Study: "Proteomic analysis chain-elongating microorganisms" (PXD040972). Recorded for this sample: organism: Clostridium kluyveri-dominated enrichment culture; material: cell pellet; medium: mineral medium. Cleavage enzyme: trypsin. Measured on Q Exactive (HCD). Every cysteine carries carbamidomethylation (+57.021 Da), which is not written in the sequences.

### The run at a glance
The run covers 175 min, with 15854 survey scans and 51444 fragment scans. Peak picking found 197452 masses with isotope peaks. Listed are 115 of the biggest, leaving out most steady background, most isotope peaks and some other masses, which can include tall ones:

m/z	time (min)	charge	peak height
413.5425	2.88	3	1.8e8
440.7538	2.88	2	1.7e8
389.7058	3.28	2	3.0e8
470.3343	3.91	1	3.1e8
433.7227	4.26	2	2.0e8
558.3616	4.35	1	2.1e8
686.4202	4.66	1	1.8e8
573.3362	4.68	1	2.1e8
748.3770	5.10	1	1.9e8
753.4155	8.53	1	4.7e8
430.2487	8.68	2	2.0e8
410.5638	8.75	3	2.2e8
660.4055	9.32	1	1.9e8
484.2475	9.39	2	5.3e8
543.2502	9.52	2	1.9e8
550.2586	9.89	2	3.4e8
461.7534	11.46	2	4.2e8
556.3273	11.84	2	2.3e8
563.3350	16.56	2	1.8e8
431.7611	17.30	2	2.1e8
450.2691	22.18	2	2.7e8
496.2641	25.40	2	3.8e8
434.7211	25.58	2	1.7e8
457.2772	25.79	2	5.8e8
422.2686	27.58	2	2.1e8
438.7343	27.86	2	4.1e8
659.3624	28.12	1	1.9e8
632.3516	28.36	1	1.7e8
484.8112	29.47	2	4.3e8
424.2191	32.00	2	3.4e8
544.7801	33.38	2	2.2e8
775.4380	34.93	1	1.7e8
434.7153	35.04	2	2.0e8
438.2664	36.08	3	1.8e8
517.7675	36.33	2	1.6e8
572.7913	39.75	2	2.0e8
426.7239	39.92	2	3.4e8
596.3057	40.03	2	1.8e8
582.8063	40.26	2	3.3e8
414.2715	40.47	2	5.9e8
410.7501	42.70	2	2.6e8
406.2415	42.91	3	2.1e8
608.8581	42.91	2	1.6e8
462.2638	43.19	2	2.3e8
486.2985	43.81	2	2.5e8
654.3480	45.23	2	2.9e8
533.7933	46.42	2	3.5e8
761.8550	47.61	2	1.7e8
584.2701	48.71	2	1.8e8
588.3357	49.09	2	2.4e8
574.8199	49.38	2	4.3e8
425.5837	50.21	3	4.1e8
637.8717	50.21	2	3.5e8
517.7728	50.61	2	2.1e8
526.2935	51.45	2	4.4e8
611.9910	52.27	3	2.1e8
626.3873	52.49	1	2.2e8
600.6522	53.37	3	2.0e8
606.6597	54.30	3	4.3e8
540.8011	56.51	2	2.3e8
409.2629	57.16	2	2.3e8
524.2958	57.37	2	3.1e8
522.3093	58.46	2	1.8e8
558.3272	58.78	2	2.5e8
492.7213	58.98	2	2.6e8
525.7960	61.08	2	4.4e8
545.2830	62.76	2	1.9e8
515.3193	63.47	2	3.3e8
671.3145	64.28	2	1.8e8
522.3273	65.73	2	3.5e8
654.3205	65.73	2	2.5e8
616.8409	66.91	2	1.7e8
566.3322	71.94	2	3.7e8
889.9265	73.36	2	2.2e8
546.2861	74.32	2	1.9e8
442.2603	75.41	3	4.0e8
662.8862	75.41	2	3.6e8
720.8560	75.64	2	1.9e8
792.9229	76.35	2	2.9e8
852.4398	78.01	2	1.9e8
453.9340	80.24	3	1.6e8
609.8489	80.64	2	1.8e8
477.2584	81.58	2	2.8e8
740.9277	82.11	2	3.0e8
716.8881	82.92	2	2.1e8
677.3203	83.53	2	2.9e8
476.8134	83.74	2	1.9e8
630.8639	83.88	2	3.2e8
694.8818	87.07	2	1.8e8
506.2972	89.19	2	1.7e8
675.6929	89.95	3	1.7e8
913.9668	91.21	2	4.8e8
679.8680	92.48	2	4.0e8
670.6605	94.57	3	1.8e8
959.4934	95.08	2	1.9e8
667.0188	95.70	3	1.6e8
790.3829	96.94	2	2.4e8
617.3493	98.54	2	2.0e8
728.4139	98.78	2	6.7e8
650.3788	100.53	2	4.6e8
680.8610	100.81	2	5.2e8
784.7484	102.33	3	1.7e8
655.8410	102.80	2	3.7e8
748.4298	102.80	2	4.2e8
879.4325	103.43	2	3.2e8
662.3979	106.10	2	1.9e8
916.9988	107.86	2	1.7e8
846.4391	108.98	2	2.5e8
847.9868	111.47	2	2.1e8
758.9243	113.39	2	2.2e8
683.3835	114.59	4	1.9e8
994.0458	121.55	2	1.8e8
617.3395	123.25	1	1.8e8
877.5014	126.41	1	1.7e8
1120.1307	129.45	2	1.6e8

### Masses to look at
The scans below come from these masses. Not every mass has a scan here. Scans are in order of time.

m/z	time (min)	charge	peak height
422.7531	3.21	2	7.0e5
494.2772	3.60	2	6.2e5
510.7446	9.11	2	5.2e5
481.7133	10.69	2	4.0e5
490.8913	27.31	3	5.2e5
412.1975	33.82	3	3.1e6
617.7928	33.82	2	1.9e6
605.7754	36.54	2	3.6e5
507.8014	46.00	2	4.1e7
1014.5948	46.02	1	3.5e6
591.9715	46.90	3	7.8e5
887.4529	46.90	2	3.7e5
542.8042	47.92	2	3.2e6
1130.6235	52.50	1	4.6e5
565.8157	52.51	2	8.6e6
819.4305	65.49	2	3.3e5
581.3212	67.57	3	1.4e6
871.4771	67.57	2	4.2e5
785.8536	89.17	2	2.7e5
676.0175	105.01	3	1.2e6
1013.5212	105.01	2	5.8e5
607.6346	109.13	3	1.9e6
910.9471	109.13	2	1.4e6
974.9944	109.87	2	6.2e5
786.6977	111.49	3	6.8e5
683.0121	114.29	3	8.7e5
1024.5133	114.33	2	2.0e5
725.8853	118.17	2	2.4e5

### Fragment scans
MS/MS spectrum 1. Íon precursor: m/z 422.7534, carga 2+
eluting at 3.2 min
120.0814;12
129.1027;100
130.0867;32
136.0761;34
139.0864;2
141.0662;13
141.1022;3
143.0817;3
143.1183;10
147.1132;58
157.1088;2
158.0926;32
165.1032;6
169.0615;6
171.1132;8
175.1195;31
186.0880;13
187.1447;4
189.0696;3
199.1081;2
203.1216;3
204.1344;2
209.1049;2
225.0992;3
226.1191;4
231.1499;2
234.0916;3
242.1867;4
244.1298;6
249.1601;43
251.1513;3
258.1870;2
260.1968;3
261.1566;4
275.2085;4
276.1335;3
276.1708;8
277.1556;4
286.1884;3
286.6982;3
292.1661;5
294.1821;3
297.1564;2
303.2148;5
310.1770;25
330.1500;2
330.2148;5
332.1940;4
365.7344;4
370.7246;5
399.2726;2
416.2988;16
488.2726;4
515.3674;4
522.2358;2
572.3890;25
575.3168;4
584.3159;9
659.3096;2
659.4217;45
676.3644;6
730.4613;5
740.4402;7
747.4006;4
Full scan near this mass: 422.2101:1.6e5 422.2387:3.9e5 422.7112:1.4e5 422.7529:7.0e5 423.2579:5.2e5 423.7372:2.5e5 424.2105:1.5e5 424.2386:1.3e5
Annotation:
175.1195 → y1
303.2148 → y2
416.2988 → y3
515.3674 → y4
258.1870 → y4++
572.3890 → y5
286.6982 → y5++
659.4217 → y6
330.2148 → y6++
730.4613 → y7
365.7344 → y7++
186.0880 → b2
157.1088 → y1-H2O
286.1884 → y2-NH3
399.2726 → y3-NH3
169.0615 → b2-NH3
158.0926 → a2
226.1191 → int. SGV-H2O
244.1298 → int. SGV
Assignment: NASGVIKR [0.99]

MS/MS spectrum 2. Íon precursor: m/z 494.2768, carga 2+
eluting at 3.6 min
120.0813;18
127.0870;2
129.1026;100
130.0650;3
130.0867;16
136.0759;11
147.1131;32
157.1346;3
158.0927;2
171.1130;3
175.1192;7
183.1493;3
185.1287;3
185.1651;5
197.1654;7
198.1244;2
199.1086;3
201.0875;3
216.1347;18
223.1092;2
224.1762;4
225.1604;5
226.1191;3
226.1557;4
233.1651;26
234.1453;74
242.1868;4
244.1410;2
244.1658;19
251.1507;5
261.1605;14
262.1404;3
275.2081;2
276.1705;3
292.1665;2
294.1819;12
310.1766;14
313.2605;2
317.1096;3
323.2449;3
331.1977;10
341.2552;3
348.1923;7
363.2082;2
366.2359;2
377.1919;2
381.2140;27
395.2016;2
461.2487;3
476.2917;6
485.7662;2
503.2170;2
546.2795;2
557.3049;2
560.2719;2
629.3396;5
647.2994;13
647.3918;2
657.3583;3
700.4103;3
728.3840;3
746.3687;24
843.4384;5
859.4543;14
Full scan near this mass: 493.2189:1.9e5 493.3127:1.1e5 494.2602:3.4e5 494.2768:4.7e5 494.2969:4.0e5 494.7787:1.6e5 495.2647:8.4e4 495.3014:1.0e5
Annotation: no assignments
Assignment: no peptide assigned

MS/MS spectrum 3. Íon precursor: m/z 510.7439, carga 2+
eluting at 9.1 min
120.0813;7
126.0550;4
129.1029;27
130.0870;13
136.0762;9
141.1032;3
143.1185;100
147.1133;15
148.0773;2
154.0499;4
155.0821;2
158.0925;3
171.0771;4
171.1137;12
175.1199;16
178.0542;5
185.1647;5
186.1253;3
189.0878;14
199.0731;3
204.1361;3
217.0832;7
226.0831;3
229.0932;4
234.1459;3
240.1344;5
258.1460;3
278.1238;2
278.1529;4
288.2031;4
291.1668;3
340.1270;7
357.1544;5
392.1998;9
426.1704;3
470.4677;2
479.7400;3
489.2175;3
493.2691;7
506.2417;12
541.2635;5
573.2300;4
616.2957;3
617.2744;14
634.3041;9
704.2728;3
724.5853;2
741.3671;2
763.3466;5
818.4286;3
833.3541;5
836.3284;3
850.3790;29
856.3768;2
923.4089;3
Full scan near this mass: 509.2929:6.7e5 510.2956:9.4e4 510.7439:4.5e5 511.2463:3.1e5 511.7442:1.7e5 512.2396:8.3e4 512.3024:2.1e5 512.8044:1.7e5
Annotation:
147.1133 → y1
278.1529 → y2
392.1998 → y3
506.2417 → y4
634.3041 → y5
763.3466 → y6
850.3790 → y7
171.1137 → b2
258.1460 → b3
129.1029 → y1-H2O
130.0870 → y1-NH3
489.2175 → y4-NH3
617.2744 → y5-NH3
833.3541 → y7-NH3
240.1344 → b3-H2O
856.3768 → b8-H2O
143.1185 → a2
189.0878 → int. SE-CO
199.0731 → int. SE-H2O
217.0832 → int. SE
229.0932 → int. NN
357.1544 → int. QNN
Assignment: GISEQNNMK [0.99]

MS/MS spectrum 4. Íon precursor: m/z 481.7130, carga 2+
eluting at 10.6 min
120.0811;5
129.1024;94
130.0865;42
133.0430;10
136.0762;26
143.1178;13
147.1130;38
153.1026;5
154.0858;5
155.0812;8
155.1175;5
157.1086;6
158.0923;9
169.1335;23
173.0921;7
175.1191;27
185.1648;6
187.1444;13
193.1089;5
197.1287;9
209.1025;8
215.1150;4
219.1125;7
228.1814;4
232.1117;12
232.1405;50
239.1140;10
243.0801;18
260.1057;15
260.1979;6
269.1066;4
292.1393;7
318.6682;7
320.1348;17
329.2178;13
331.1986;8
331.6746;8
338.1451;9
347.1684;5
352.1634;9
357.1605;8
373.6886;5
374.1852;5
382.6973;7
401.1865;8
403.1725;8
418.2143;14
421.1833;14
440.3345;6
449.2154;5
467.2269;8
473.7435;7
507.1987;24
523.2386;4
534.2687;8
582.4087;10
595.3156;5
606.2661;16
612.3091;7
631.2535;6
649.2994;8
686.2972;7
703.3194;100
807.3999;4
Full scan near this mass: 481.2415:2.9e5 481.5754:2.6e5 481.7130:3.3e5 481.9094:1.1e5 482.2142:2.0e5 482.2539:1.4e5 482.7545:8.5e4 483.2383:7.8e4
Annotation:
175.1191 → y1
232.1405 → y2
347.1684 → y3
507.1987 → y4
606.2661 → y5
703.3194 → y6
352.1634 → y6++
260.1057 → b2
357.1605 → b3
157.1086 → y1-H2O
158.0923 → y1-NH3
215.1150 → y2-NH3
686.2972 → y6-NH3
232.1117 → a2
133.0430 → immonium C(cam)
Assignment: VCPVCDGR [0.99]

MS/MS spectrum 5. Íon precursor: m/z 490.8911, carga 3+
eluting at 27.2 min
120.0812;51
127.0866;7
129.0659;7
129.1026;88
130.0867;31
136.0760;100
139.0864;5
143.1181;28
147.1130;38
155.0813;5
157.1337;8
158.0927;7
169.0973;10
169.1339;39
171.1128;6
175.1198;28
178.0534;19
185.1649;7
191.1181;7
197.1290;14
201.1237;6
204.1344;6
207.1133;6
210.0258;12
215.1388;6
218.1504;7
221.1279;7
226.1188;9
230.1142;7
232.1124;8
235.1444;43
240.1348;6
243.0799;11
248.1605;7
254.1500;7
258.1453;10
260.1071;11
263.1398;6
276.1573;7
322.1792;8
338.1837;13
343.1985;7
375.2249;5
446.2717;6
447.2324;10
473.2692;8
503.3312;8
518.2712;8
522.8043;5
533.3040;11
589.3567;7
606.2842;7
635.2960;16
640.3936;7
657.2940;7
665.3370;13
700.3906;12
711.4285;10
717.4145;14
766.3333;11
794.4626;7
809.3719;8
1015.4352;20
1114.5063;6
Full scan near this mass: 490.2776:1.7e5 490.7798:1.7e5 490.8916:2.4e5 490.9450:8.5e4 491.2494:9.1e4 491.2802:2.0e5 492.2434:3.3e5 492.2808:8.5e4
Annotation: no assignments
Assignment: not identified

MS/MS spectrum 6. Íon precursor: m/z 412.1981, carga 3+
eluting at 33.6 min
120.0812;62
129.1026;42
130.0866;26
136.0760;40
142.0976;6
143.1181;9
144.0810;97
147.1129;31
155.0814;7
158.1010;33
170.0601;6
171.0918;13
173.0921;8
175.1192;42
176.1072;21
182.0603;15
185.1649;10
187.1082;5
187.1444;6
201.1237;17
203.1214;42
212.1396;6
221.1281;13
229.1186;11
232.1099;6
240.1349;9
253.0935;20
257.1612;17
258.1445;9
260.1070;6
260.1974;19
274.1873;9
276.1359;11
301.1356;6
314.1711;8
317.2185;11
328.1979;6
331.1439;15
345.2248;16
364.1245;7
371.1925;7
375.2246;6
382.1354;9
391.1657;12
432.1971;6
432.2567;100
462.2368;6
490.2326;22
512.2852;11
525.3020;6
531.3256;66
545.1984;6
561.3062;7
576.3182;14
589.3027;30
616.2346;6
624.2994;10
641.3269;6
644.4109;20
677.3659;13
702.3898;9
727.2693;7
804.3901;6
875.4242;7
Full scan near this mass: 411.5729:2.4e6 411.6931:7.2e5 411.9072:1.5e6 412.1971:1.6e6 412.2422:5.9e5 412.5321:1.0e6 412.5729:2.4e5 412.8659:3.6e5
Annotation:
147.1129 → y1
260.1974 → y2
375.2246 → y3
512.2852 → y4
641.3269 → y5
804.3901 → y6
875.4242 → y7
129.1026 → y1-H2O
130.0866 → y1-NH3
624.2994 → y5-NH3
203.1214 → a2
136.0760 → immonium Y
Assignment: MVEAYEHDLK [0.99]

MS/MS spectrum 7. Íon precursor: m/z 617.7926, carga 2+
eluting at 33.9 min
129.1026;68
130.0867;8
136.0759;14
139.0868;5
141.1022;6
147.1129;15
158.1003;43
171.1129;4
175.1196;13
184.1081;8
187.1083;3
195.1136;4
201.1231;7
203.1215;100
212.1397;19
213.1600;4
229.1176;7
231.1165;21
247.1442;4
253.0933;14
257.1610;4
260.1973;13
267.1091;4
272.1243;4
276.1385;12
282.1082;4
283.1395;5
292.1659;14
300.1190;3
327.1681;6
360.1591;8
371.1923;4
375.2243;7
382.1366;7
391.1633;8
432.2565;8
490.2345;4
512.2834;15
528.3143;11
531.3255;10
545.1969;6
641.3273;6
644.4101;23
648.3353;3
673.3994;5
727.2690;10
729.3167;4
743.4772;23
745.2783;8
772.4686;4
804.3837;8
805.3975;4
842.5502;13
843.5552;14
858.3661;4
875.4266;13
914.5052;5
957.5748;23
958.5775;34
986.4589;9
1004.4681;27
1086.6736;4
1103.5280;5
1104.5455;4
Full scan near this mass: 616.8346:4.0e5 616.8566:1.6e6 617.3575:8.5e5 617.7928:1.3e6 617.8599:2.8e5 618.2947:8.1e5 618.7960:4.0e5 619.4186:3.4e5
Same neutral mass as scan 6, in a different charge state and at about the same time. The peaks in common include scan 6's y1, y2, y3, y4, y5, y6 and y7.
Annotation:
147.1129 → y1
260.1973 → y2
375.2243 → y3
512.2834 → y4
641.3273 → y5
804.3837 → y6
875.4266 → y7
1004.4681 → y8
1103.5280 → y9
231.1165 → b2
360.1591 → b3
129.1026 → y1-H2O
130.0867 → y1-NH3
986.4589 → y8-H2O
203.1215 → a2
382.1366 → int. EHD
545.1969 → int. YEHD
136.0759 → immonium Y
Assignment: MVEAYEHDLK [0.99]

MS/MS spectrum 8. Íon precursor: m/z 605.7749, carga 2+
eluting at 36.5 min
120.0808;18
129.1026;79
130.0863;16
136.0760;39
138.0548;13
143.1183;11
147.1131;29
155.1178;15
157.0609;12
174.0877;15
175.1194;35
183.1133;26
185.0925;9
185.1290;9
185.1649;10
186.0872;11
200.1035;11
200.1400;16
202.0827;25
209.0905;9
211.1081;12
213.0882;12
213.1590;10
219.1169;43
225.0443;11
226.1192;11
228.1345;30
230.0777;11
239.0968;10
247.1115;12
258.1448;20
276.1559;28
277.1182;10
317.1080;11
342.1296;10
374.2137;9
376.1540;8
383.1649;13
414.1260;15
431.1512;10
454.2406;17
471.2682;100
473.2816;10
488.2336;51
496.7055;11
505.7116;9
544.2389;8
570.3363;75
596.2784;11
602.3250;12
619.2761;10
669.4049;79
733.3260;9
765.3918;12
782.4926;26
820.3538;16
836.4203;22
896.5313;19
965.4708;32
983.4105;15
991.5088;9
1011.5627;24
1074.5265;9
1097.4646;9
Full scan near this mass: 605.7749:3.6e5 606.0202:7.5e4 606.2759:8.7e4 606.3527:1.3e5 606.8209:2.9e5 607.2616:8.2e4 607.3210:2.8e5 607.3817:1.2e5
Annotation:
147.1131 → y1
488.2336 → y4
619.2761 → y5
733.3260 → y6
983.4105 → y8
1097.4646 → y9
228.1345 → b2
820.3538 → b7
129.1026 → y1-H2O
130.0863 → y1-NH3
211.1081 → b2-NH3
200.1400 → a2
136.0760 → immonium Y
Assignment: INYSNMPEDK [0.90]; alternatively INYSNMPDEK [0.05]

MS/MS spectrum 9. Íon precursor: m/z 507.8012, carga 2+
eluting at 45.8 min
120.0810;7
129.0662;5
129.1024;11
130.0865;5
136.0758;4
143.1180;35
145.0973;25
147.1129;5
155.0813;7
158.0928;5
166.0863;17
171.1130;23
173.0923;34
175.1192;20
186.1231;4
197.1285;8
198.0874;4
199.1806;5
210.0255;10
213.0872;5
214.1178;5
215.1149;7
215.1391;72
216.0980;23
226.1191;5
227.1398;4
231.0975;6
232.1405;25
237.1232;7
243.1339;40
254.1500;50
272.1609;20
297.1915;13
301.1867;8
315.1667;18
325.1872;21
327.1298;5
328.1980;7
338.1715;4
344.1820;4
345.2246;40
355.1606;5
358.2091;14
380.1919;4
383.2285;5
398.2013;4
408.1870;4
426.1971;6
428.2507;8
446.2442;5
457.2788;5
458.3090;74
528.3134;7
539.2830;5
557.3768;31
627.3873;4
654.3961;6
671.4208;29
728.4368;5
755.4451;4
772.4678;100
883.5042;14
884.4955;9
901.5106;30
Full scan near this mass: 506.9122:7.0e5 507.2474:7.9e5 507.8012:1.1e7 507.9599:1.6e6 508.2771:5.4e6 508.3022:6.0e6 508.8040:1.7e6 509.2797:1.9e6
Annotation:
175.1192 → y1
232.1405 → y2
345.2246 → y3
458.3090 → y4
557.3768 → y5
671.4208 → y6
772.4678 → y7
901.5106 → y8
243.1339 → b2
344.1820 → b3
158.0928 → y1-NH3
215.1149 → y2-NH3
328.1980 → y3-NH3
654.3961 → y6-NH3
755.4451 → y7-NH3
883.5042 → y8-H2O
539.2830 → b5-H2O
215.1391 → a2
143.1180 → int. IG-CO
171.1130 → int. IG
186.1231 → int. NV-CO
198.0874 → int. TN-H2O
213.0872 → int. ET-H2O
214.1178 → int. NV
216.0980 → int. TN
231.0975 → int. ET
315.1667 → int. TNV
428.2507 → int. TNVI
Assignment: IETNVIIGR [0.99]

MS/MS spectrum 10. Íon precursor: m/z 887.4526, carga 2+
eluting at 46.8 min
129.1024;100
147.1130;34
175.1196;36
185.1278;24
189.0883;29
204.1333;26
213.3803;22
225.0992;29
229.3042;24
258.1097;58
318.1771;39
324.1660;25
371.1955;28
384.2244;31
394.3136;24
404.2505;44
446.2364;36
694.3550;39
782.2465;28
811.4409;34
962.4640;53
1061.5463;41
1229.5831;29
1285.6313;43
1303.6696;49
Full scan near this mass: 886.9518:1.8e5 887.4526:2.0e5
Annotation:
147.1130 → y1
318.1771 → y3
446.2364 → y4
962.4640 → y9
1061.5463 → y10
1285.6313 → y12
189.0883 → b2
811.4409 → b8
129.1024 → y1-H2O
258.1097 → b3-H2O
371.1955 → b4-H2O
694.3550 → b7-H2O
225.0992 → int. SH
324.1660 → int. VSH
Assignment: TSSIVSHVTGMQVQGNK isolated at M+1 [0.90]

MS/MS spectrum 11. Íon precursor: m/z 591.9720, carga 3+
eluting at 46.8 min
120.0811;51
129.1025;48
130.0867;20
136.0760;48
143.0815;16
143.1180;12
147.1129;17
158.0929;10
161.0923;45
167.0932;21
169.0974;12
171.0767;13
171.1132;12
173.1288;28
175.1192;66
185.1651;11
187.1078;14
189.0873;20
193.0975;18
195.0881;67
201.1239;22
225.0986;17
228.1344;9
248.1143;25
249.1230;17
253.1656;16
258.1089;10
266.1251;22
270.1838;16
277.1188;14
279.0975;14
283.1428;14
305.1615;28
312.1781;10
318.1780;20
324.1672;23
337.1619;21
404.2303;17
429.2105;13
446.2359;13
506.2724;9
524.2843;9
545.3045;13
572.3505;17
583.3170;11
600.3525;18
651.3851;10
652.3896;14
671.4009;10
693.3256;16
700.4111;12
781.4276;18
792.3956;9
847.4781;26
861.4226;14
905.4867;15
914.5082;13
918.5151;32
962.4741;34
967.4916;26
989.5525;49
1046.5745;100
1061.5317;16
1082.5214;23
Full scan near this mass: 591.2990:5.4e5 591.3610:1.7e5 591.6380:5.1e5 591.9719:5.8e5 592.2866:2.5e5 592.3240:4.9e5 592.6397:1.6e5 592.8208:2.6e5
Annotation:
147.1129 → y1
318.1780 → y3
446.2359 → y4
545.3045 → y5
861.4226 → y8
962.4741 → y9
1061.5317 → y10
189.0873 → b2
129.1025 → y1-H2O
130.0867 → y1-NH3
429.2105 → y4-NH3
171.0767 → b2-H2O
258.1089 → b3-H2O
1082.5214 → b11-H2O
161.0923 → a2
Assignment: TSSIVSHVTGMQVQGNK isolated at M+1 [0.99]

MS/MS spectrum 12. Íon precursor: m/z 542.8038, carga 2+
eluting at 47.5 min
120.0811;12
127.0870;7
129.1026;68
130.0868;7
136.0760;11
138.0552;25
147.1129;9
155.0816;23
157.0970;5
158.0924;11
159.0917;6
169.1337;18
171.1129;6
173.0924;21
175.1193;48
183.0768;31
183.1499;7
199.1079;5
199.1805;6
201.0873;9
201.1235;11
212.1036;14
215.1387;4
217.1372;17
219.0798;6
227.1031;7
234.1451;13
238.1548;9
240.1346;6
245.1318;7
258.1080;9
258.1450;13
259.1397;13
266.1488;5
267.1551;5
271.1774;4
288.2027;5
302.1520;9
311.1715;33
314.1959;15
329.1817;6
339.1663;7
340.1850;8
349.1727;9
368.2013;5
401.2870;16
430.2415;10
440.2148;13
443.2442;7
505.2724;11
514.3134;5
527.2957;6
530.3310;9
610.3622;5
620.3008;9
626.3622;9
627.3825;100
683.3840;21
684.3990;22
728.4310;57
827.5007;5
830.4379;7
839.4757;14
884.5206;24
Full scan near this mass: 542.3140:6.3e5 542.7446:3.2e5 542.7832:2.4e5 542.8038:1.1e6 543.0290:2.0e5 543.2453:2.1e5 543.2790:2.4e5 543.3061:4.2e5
Annotation:
175.1193 → y1
288.2027 → y2
401.2870 → y3
530.3310 → y4
627.3825 → y5
314.1959 → y5++
728.4310 → y6
827.5007 → y7
884.5206 → y8
201.0873 → b2
258.1080 → b3
158.0924 → y1-NH3
271.1774 → y2-NH3
610.3622 → y5-NH3
183.0768 → b2-H2O
339.1663 → b4-H2O
440.2148 → b5-H2O
173.0924 → a2
129.1026 → int. GV-CO
157.0970 → int. GV
171.1129 → int. TP-CO
199.1079 → int. TP
201.1235 → int. VT
227.1031 → int. PE
240.1346 → int. GVT-H2O
258.1450 → int. GVT
329.1817 → int. AGVT
340.1850 → int. PEL
Assignment: EAGVTPELIR [0.99]

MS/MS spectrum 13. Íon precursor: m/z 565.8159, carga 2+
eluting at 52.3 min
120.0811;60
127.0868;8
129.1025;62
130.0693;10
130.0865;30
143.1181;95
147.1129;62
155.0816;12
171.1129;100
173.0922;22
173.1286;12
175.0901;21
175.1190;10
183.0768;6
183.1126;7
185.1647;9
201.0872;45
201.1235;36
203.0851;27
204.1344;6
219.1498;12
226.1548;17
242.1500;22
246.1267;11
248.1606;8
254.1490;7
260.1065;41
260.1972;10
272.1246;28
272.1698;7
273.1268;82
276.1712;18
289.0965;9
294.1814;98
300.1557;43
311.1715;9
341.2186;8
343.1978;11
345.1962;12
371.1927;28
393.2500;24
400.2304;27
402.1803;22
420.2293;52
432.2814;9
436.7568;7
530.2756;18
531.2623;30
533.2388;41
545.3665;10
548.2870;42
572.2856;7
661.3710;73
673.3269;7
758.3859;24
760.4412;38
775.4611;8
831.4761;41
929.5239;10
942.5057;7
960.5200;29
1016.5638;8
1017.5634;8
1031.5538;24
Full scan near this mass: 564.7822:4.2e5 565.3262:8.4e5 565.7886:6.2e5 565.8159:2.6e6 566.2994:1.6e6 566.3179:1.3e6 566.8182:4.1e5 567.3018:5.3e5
Annotation:
147.1129 → y1
260.1972 → y2
420.2293 → y3
548.2870 → y4
661.3710 → y5
760.4412 → y6
831.4761 → y7
960.5200 → y8
1031.5538 → y9
171.1129 → b2
300.1557 → b3
371.1927 → b4
129.1025 → y1-H2O
130.0865 → y1-NH3
530.2756 → y4-H2O
531.2623 → y4-NH3
942.5057 → y8-H2O
143.1181 → a2
343.1978 → a4
173.0922 → int. AE-CO
183.0768 → int. AE-H2O
201.0872 → int. AE
242.1500 → int. IQ
272.1246 → int. AEA
289.0965 → int. QC
341.2186 → int. VIQ
402.1803 → int. IQC
Assignment: VAEAVIQCLK [0.99]

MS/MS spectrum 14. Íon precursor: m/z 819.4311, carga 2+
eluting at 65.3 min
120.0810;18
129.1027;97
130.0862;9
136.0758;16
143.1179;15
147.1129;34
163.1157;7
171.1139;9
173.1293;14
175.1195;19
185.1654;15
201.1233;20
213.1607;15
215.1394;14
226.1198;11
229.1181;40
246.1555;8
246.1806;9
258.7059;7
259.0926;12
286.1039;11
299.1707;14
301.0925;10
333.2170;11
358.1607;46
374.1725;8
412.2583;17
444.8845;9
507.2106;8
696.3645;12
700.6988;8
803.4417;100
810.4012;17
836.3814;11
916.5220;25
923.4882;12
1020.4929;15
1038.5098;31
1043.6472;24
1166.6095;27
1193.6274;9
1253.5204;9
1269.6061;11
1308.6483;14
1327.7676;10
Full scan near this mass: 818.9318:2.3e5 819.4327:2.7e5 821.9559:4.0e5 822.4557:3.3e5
Annotation:
147.1129 → y1
246.1806 → y2
333.2170 → y3
696.3645 → y6
810.4012 → y7
923.4882 → y8
1038.5098 → y9
1166.6095 → y10
229.1181 → b2
358.1607 → b3
129.1027 → y1-H2O
130.0862 → y1-NH3
1020.4929 → y9-H2O
201.1233 → a2
120.0810 → immonium F
Assignment: VEEIKDINFSESVK isolated at M+1 [0.99]

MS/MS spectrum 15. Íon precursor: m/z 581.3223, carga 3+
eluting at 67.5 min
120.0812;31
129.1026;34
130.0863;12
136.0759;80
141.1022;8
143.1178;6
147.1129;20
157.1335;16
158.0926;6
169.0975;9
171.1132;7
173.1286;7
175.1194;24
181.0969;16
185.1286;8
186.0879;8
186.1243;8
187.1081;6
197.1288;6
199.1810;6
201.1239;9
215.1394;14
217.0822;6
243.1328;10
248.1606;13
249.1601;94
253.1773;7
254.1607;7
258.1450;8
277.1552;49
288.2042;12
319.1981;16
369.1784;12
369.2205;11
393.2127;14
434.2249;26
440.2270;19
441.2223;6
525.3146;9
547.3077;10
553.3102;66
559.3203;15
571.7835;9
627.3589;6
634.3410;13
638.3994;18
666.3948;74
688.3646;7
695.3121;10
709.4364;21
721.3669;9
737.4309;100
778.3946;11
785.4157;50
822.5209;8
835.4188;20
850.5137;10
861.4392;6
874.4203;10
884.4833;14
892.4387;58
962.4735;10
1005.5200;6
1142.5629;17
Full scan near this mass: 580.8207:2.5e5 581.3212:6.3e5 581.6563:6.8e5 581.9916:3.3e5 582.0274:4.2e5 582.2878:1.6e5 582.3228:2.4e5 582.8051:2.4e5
Annotation:
147.1129 → y1
248.1606 → y2
319.1981 → y3
434.2249 → y4
547.3077 → y5
634.3410 → y6
721.3669 → y7
778.3946 → y8
835.4188 → y9
892.4387 → y10
1005.5200 → y11
254.1607 → b2
440.2270 → b4
553.3102 → b5
277.1552 → b5++
666.3948 → b6
737.4309 → b7
369.2205 → b7++
850.5137 → b8
129.1026 → y1-H2O
130.0863 → y1-NH3
874.4203 → y10-H2O
525.3146 → a5
638.3994 → a6
709.4364 → a7
822.5209 → a8
143.1178 → int. LG-CO
157.1335 → int. AL-CO
171.1132 → int. LG
173.1286 → int. SI-CO
185.1286 → int. AL
201.1239 → int. SI
Assignment: RPDALIALGGGSSIDATK [0.99]

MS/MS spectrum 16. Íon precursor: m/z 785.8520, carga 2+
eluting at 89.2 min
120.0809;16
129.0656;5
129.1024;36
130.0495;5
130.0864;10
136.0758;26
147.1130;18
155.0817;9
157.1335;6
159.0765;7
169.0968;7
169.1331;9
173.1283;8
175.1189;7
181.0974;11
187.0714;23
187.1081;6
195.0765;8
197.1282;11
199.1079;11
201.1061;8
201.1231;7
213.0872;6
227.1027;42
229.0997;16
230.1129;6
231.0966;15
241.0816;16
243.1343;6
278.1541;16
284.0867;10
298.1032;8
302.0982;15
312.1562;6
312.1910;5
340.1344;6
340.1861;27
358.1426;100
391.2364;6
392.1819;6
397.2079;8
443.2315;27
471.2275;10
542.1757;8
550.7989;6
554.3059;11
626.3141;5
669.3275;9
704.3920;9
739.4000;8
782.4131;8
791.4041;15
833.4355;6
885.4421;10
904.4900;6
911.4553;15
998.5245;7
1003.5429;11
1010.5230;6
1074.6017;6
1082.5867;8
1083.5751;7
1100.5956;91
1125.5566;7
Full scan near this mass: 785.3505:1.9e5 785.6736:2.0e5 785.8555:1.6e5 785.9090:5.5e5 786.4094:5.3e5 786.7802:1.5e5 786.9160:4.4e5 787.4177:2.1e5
Annotation:
147.1130 → y1
278.1541 → y2
391.2364 → y3
554.3059 → y4
669.3275 → y5
782.4131 → y6
911.4553 → y7
1010.5230 → y8
1125.5566 → y9
129.1024 → y1-H2O
130.0864 → y1-NH3
241.0816 → b2-H2O
298.1032 → b3-H2O
542.1757 → b5-H2O
231.0966 → a2
284.0867 → int. GED-H2O
302.0982 → int. GED
392.1819 → int. LDY
136.0758 → immonium Y
Assignment: EEGEDVELDYIMK isolated at M+1 [0.99]

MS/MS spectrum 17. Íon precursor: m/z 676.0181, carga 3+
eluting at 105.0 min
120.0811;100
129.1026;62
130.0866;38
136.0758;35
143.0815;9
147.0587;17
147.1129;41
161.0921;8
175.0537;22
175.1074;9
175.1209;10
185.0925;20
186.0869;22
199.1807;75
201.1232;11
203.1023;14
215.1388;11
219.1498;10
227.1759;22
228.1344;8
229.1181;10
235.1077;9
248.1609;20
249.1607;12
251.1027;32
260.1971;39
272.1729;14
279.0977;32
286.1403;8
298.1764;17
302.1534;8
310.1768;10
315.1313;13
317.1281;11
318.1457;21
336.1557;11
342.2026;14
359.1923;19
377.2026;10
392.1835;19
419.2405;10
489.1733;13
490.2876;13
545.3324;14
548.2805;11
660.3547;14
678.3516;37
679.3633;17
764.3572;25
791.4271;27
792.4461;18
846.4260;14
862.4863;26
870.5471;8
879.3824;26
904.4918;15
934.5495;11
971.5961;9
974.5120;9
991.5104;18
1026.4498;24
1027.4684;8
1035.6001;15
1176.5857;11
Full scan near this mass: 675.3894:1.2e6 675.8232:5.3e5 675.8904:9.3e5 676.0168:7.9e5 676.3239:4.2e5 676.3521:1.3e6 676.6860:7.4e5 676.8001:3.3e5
Annotation:
147.1129 → y1
260.1971 → y2
545.3324 → y5
660.3547 → y6
846.4260 → y8
974.5120 → y9
227.1759 → b2
342.2026 → b3
129.1026 → y1-H2O
130.0866 → y1-NH3
199.1807 → a2
286.1403 → int. N[Deamidated]GI
392.1835 → int. IDY
120.0811 → immonium F
136.0758 → immonium Y
Assignment: IIDYIADTFKADN[Deamidated]GIDLK [0.90]

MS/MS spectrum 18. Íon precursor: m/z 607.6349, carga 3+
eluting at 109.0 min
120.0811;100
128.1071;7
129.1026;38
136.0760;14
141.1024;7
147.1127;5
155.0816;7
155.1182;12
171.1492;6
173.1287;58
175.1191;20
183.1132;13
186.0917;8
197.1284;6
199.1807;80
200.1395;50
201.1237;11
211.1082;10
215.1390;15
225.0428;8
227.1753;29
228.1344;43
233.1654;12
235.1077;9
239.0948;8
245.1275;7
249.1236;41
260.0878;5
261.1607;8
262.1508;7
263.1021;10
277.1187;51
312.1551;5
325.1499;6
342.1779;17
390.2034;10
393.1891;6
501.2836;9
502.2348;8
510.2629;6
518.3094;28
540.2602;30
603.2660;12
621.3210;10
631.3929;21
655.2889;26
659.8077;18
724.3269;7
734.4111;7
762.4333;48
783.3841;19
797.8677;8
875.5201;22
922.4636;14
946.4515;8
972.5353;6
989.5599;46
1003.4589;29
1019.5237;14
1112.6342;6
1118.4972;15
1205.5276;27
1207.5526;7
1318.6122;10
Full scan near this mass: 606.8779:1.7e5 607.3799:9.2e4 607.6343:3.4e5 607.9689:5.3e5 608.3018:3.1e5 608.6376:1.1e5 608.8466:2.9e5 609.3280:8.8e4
Annotation:
175.1191 → y1
262.1508 → y2
393.1891 → y3
540.2602 → y4
655.2889 → y5
783.3841 → y6
946.4515 → y7
1003.4589 → y8
502.2348 → y8++
1118.4972 → y9
1205.5276 → y10
603.2660 → y10++
1318.6122 → y11
659.8077 → y11++
724.3269 → y12++
797.8677 → y13++
227.1753 → b2
245.1275 → y2-NH3
199.1807 → a2
260.0878 → int. SDG
390.2034 → int. LFE
120.0811 → immonium F
136.0760 → immonium Y
Assignment: LLFELSDGYKDFMSR [0.99]

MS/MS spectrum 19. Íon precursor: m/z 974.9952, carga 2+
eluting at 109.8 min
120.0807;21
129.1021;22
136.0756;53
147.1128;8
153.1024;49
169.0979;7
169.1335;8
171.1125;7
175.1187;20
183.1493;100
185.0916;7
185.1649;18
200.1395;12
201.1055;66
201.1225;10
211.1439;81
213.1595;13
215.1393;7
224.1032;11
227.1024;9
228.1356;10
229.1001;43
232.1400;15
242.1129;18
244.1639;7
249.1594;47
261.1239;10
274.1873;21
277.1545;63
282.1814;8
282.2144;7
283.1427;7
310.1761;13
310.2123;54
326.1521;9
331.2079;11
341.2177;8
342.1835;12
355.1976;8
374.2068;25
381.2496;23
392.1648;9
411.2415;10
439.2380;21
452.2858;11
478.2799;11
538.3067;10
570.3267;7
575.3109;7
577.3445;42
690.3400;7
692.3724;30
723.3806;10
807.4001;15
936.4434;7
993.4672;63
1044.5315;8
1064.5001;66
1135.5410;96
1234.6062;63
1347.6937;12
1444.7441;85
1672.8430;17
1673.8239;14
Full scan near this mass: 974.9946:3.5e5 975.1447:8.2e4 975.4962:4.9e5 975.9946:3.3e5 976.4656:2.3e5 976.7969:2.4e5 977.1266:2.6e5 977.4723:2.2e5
Annotation:
175.1187 → y1
232.1400 → y2
331.2079 → y3
478.2799 → y4
577.3445 → y5
1444.7441 → y14
277.1545 → b2
374.2068 → b3
249.1594 → a2
326.1521 → int. PMP
342.1835 → int. MPL
392.1648 → int. YPM
439.2380 → int. PMPL
120.0807 → immonium F
136.0756 → immonium Y
Assignment: IYPMPLMAGGEDPVFVGR [0.85]

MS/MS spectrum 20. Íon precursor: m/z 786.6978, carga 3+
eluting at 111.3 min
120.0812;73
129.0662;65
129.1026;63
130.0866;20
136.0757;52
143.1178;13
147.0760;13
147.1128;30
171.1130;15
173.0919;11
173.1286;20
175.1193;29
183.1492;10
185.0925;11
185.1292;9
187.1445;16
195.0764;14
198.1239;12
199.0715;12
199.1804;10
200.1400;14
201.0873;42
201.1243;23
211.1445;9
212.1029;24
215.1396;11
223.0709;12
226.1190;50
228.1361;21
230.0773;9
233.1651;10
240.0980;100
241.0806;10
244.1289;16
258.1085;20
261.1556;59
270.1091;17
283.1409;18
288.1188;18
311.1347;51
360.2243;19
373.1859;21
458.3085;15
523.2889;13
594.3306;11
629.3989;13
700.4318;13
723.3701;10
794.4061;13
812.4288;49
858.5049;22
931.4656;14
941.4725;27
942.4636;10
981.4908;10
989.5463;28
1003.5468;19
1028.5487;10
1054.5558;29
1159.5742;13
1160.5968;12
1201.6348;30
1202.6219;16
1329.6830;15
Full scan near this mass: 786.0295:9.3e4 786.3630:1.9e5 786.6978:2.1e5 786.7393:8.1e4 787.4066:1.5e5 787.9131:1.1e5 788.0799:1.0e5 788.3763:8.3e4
Annotation:
147.1128 → y1
261.1556 → y2
360.2243 → y3
523.2889 → y4
594.3306 → y5
723.3701 → y6
794.4061 → y7
931.4656 → y8
1159.5742 → y10
258.1085 → b2
129.1026 → y1-H2O
130.0866 → y1-NH3
244.1289 → y2-NH3
240.0980 → b2-H2O
241.0806 → b2-NH3
311.1347 → b3-H2O
270.1091 → int. AES-H2O
288.1188 → int. AES
120.0812 → immonium F
136.0757 → immonium Y
Assignment: EQAESLFDNYLDHAEAYVNK isolated at M+2 [0.98]

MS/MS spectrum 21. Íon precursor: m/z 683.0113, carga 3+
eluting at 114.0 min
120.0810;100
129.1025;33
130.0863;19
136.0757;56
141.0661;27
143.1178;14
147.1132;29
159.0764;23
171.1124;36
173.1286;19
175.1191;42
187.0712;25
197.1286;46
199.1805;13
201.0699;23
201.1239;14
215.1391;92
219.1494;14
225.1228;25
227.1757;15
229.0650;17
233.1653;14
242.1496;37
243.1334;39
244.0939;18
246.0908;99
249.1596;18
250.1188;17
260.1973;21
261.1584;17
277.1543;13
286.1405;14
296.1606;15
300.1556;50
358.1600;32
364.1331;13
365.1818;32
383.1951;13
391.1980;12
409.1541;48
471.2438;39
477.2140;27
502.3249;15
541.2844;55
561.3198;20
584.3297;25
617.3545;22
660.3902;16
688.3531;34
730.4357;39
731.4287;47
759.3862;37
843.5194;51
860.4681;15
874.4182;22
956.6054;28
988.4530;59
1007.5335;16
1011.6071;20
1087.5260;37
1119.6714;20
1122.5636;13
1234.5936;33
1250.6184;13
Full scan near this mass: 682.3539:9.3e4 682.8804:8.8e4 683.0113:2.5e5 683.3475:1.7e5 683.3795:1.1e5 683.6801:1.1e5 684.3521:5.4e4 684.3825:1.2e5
Annotation:
175.1191 → y1
541.2844 → y5
688.3531 → y6
759.3862 → y7
874.4182 → y8
988.4530 → y9
1087.5260 → y10
1234.5936 → y11
243.1334 → b2
225.1228 → b2-H2O
296.1606 → b3-H2O
383.1951 → b4-H2O
215.1391 → a2
300.1556 → int. LGE
120.0810 → immonium F
Assignment: ELASLGEIFVNDAFGTAHR [0.99]
Probably co-isolated: MNYLIIDELIK, 2+, precursor 682.88. Ions: y1 147.1132, b2 246.0908, y2 260.1973, b3 409.1541, y4 502.3249, y6 730.4357, y7 843.5194, y8 956.6054, y9 1119.6714

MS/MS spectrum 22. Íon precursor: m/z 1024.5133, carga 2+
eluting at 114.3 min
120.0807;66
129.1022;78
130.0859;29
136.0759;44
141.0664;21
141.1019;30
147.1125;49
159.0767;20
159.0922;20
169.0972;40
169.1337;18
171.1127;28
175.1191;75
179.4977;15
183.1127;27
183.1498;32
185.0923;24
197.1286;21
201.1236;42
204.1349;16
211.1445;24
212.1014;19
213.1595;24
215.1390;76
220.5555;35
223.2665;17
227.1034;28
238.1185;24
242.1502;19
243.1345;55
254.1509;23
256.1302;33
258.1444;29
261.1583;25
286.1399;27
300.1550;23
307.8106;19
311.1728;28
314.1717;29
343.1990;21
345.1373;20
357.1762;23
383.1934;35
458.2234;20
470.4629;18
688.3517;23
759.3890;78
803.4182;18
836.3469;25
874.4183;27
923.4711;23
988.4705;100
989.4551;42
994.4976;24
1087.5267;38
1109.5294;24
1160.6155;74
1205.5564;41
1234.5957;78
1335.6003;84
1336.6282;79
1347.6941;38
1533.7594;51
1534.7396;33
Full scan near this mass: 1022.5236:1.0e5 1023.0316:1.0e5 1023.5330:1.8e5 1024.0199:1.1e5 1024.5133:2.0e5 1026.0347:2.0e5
Annotation:
175.1191 → y1
688.3517 → y6
759.3890 → y7
874.4183 → y8
988.4705 → y9
1087.5267 → y10
1234.5957 → y11
1347.6941 → y12
1533.7594 → y14
243.1345 → b2
314.1717 → b3
383.1934 → b4-H2O
215.1390 → a2
258.1444 → int. SLG
300.1550 → int. LGE
120.0807 → immonium F
Assignment: ELASLGEIFVNDAFGTAHR isolated at M+1 [0.99]

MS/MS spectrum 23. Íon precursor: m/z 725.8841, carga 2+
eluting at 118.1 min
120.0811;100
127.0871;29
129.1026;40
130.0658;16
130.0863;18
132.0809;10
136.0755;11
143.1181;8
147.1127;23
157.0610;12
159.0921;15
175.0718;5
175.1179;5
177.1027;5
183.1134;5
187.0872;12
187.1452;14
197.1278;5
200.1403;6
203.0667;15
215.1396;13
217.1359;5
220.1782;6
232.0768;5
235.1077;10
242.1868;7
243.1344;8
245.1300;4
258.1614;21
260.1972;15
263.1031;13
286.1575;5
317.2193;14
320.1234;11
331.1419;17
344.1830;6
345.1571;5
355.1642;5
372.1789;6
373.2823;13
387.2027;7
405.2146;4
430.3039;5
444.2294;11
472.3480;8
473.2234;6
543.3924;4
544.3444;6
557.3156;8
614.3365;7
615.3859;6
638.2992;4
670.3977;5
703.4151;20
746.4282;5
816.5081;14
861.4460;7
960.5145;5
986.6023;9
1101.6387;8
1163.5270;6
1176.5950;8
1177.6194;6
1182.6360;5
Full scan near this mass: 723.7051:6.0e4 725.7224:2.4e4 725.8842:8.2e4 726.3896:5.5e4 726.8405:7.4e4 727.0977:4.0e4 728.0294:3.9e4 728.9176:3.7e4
Annotation:
147.1127 → y1
260.1972 → y2
373.2823 → y3
472.3480 → y4
543.3924 → y5
703.4151 → y6
816.5081 → y7
986.6023 → y9
1101.6387 → y10
203.0667 → b2
129.1026 → y1-H2O
130.0863 → y1-NH3
242.1868 → y2-H2O
175.0718 → a2
320.1234 → int. FDG
331.1419 → int. CAV
345.1571 → int. ICA
444.2294 → int. GLIC
120.0811 → immonium F
Assignment: SDFDGLICAVLLK [0.99]

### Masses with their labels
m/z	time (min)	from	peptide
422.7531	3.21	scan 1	NASGVIKR
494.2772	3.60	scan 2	not assigned
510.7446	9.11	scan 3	GISEQNNMK
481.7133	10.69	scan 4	VCPVCDGR
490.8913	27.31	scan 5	not assigned
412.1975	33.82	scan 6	MVEAYEHDLK
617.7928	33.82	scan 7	MVEAYEHDLK
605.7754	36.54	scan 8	INYSNMPEDK
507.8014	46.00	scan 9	IETNVIIGR
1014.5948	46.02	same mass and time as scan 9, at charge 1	IETNVIIGR
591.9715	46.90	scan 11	TSSIVSHVTGMQVQGNK isolated at M+1
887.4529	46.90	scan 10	TSSIVSHVTGMQVQGNK isolated at M+1
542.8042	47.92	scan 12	EAGVTPELIR
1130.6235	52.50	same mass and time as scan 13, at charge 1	VAEAVIQCLK
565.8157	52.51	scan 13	VAEAVIQCLK
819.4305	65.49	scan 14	VEEIKDINFSESVK isolated at M+1
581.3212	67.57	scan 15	RPDALIALGGGSSIDATK
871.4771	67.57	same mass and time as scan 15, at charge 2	RPDALIALGGGSSIDATK
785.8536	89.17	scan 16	EEGEDVELDYIMK isolated at M+1
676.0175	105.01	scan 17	IIDYIADTFKADN[Deamidated]GIDLK
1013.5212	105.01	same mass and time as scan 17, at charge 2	IIDYIADTFKADN[Deamidated]GIDLK
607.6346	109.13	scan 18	LLFELSDGYKDFMSR
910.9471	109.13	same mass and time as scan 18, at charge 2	LLFELSDGYKDFMSR
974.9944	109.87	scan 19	IYPMPLMAGGEDPVFVGR
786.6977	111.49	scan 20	EQAESLFDNYLDHAEAYVNK isolated at M+2
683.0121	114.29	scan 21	ELASLGEIFVNDAFGTAHR
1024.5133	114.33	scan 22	ELASLGEIFVNDAFGTAHR isolated at M+1
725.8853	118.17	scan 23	SDFDGLICAVLLK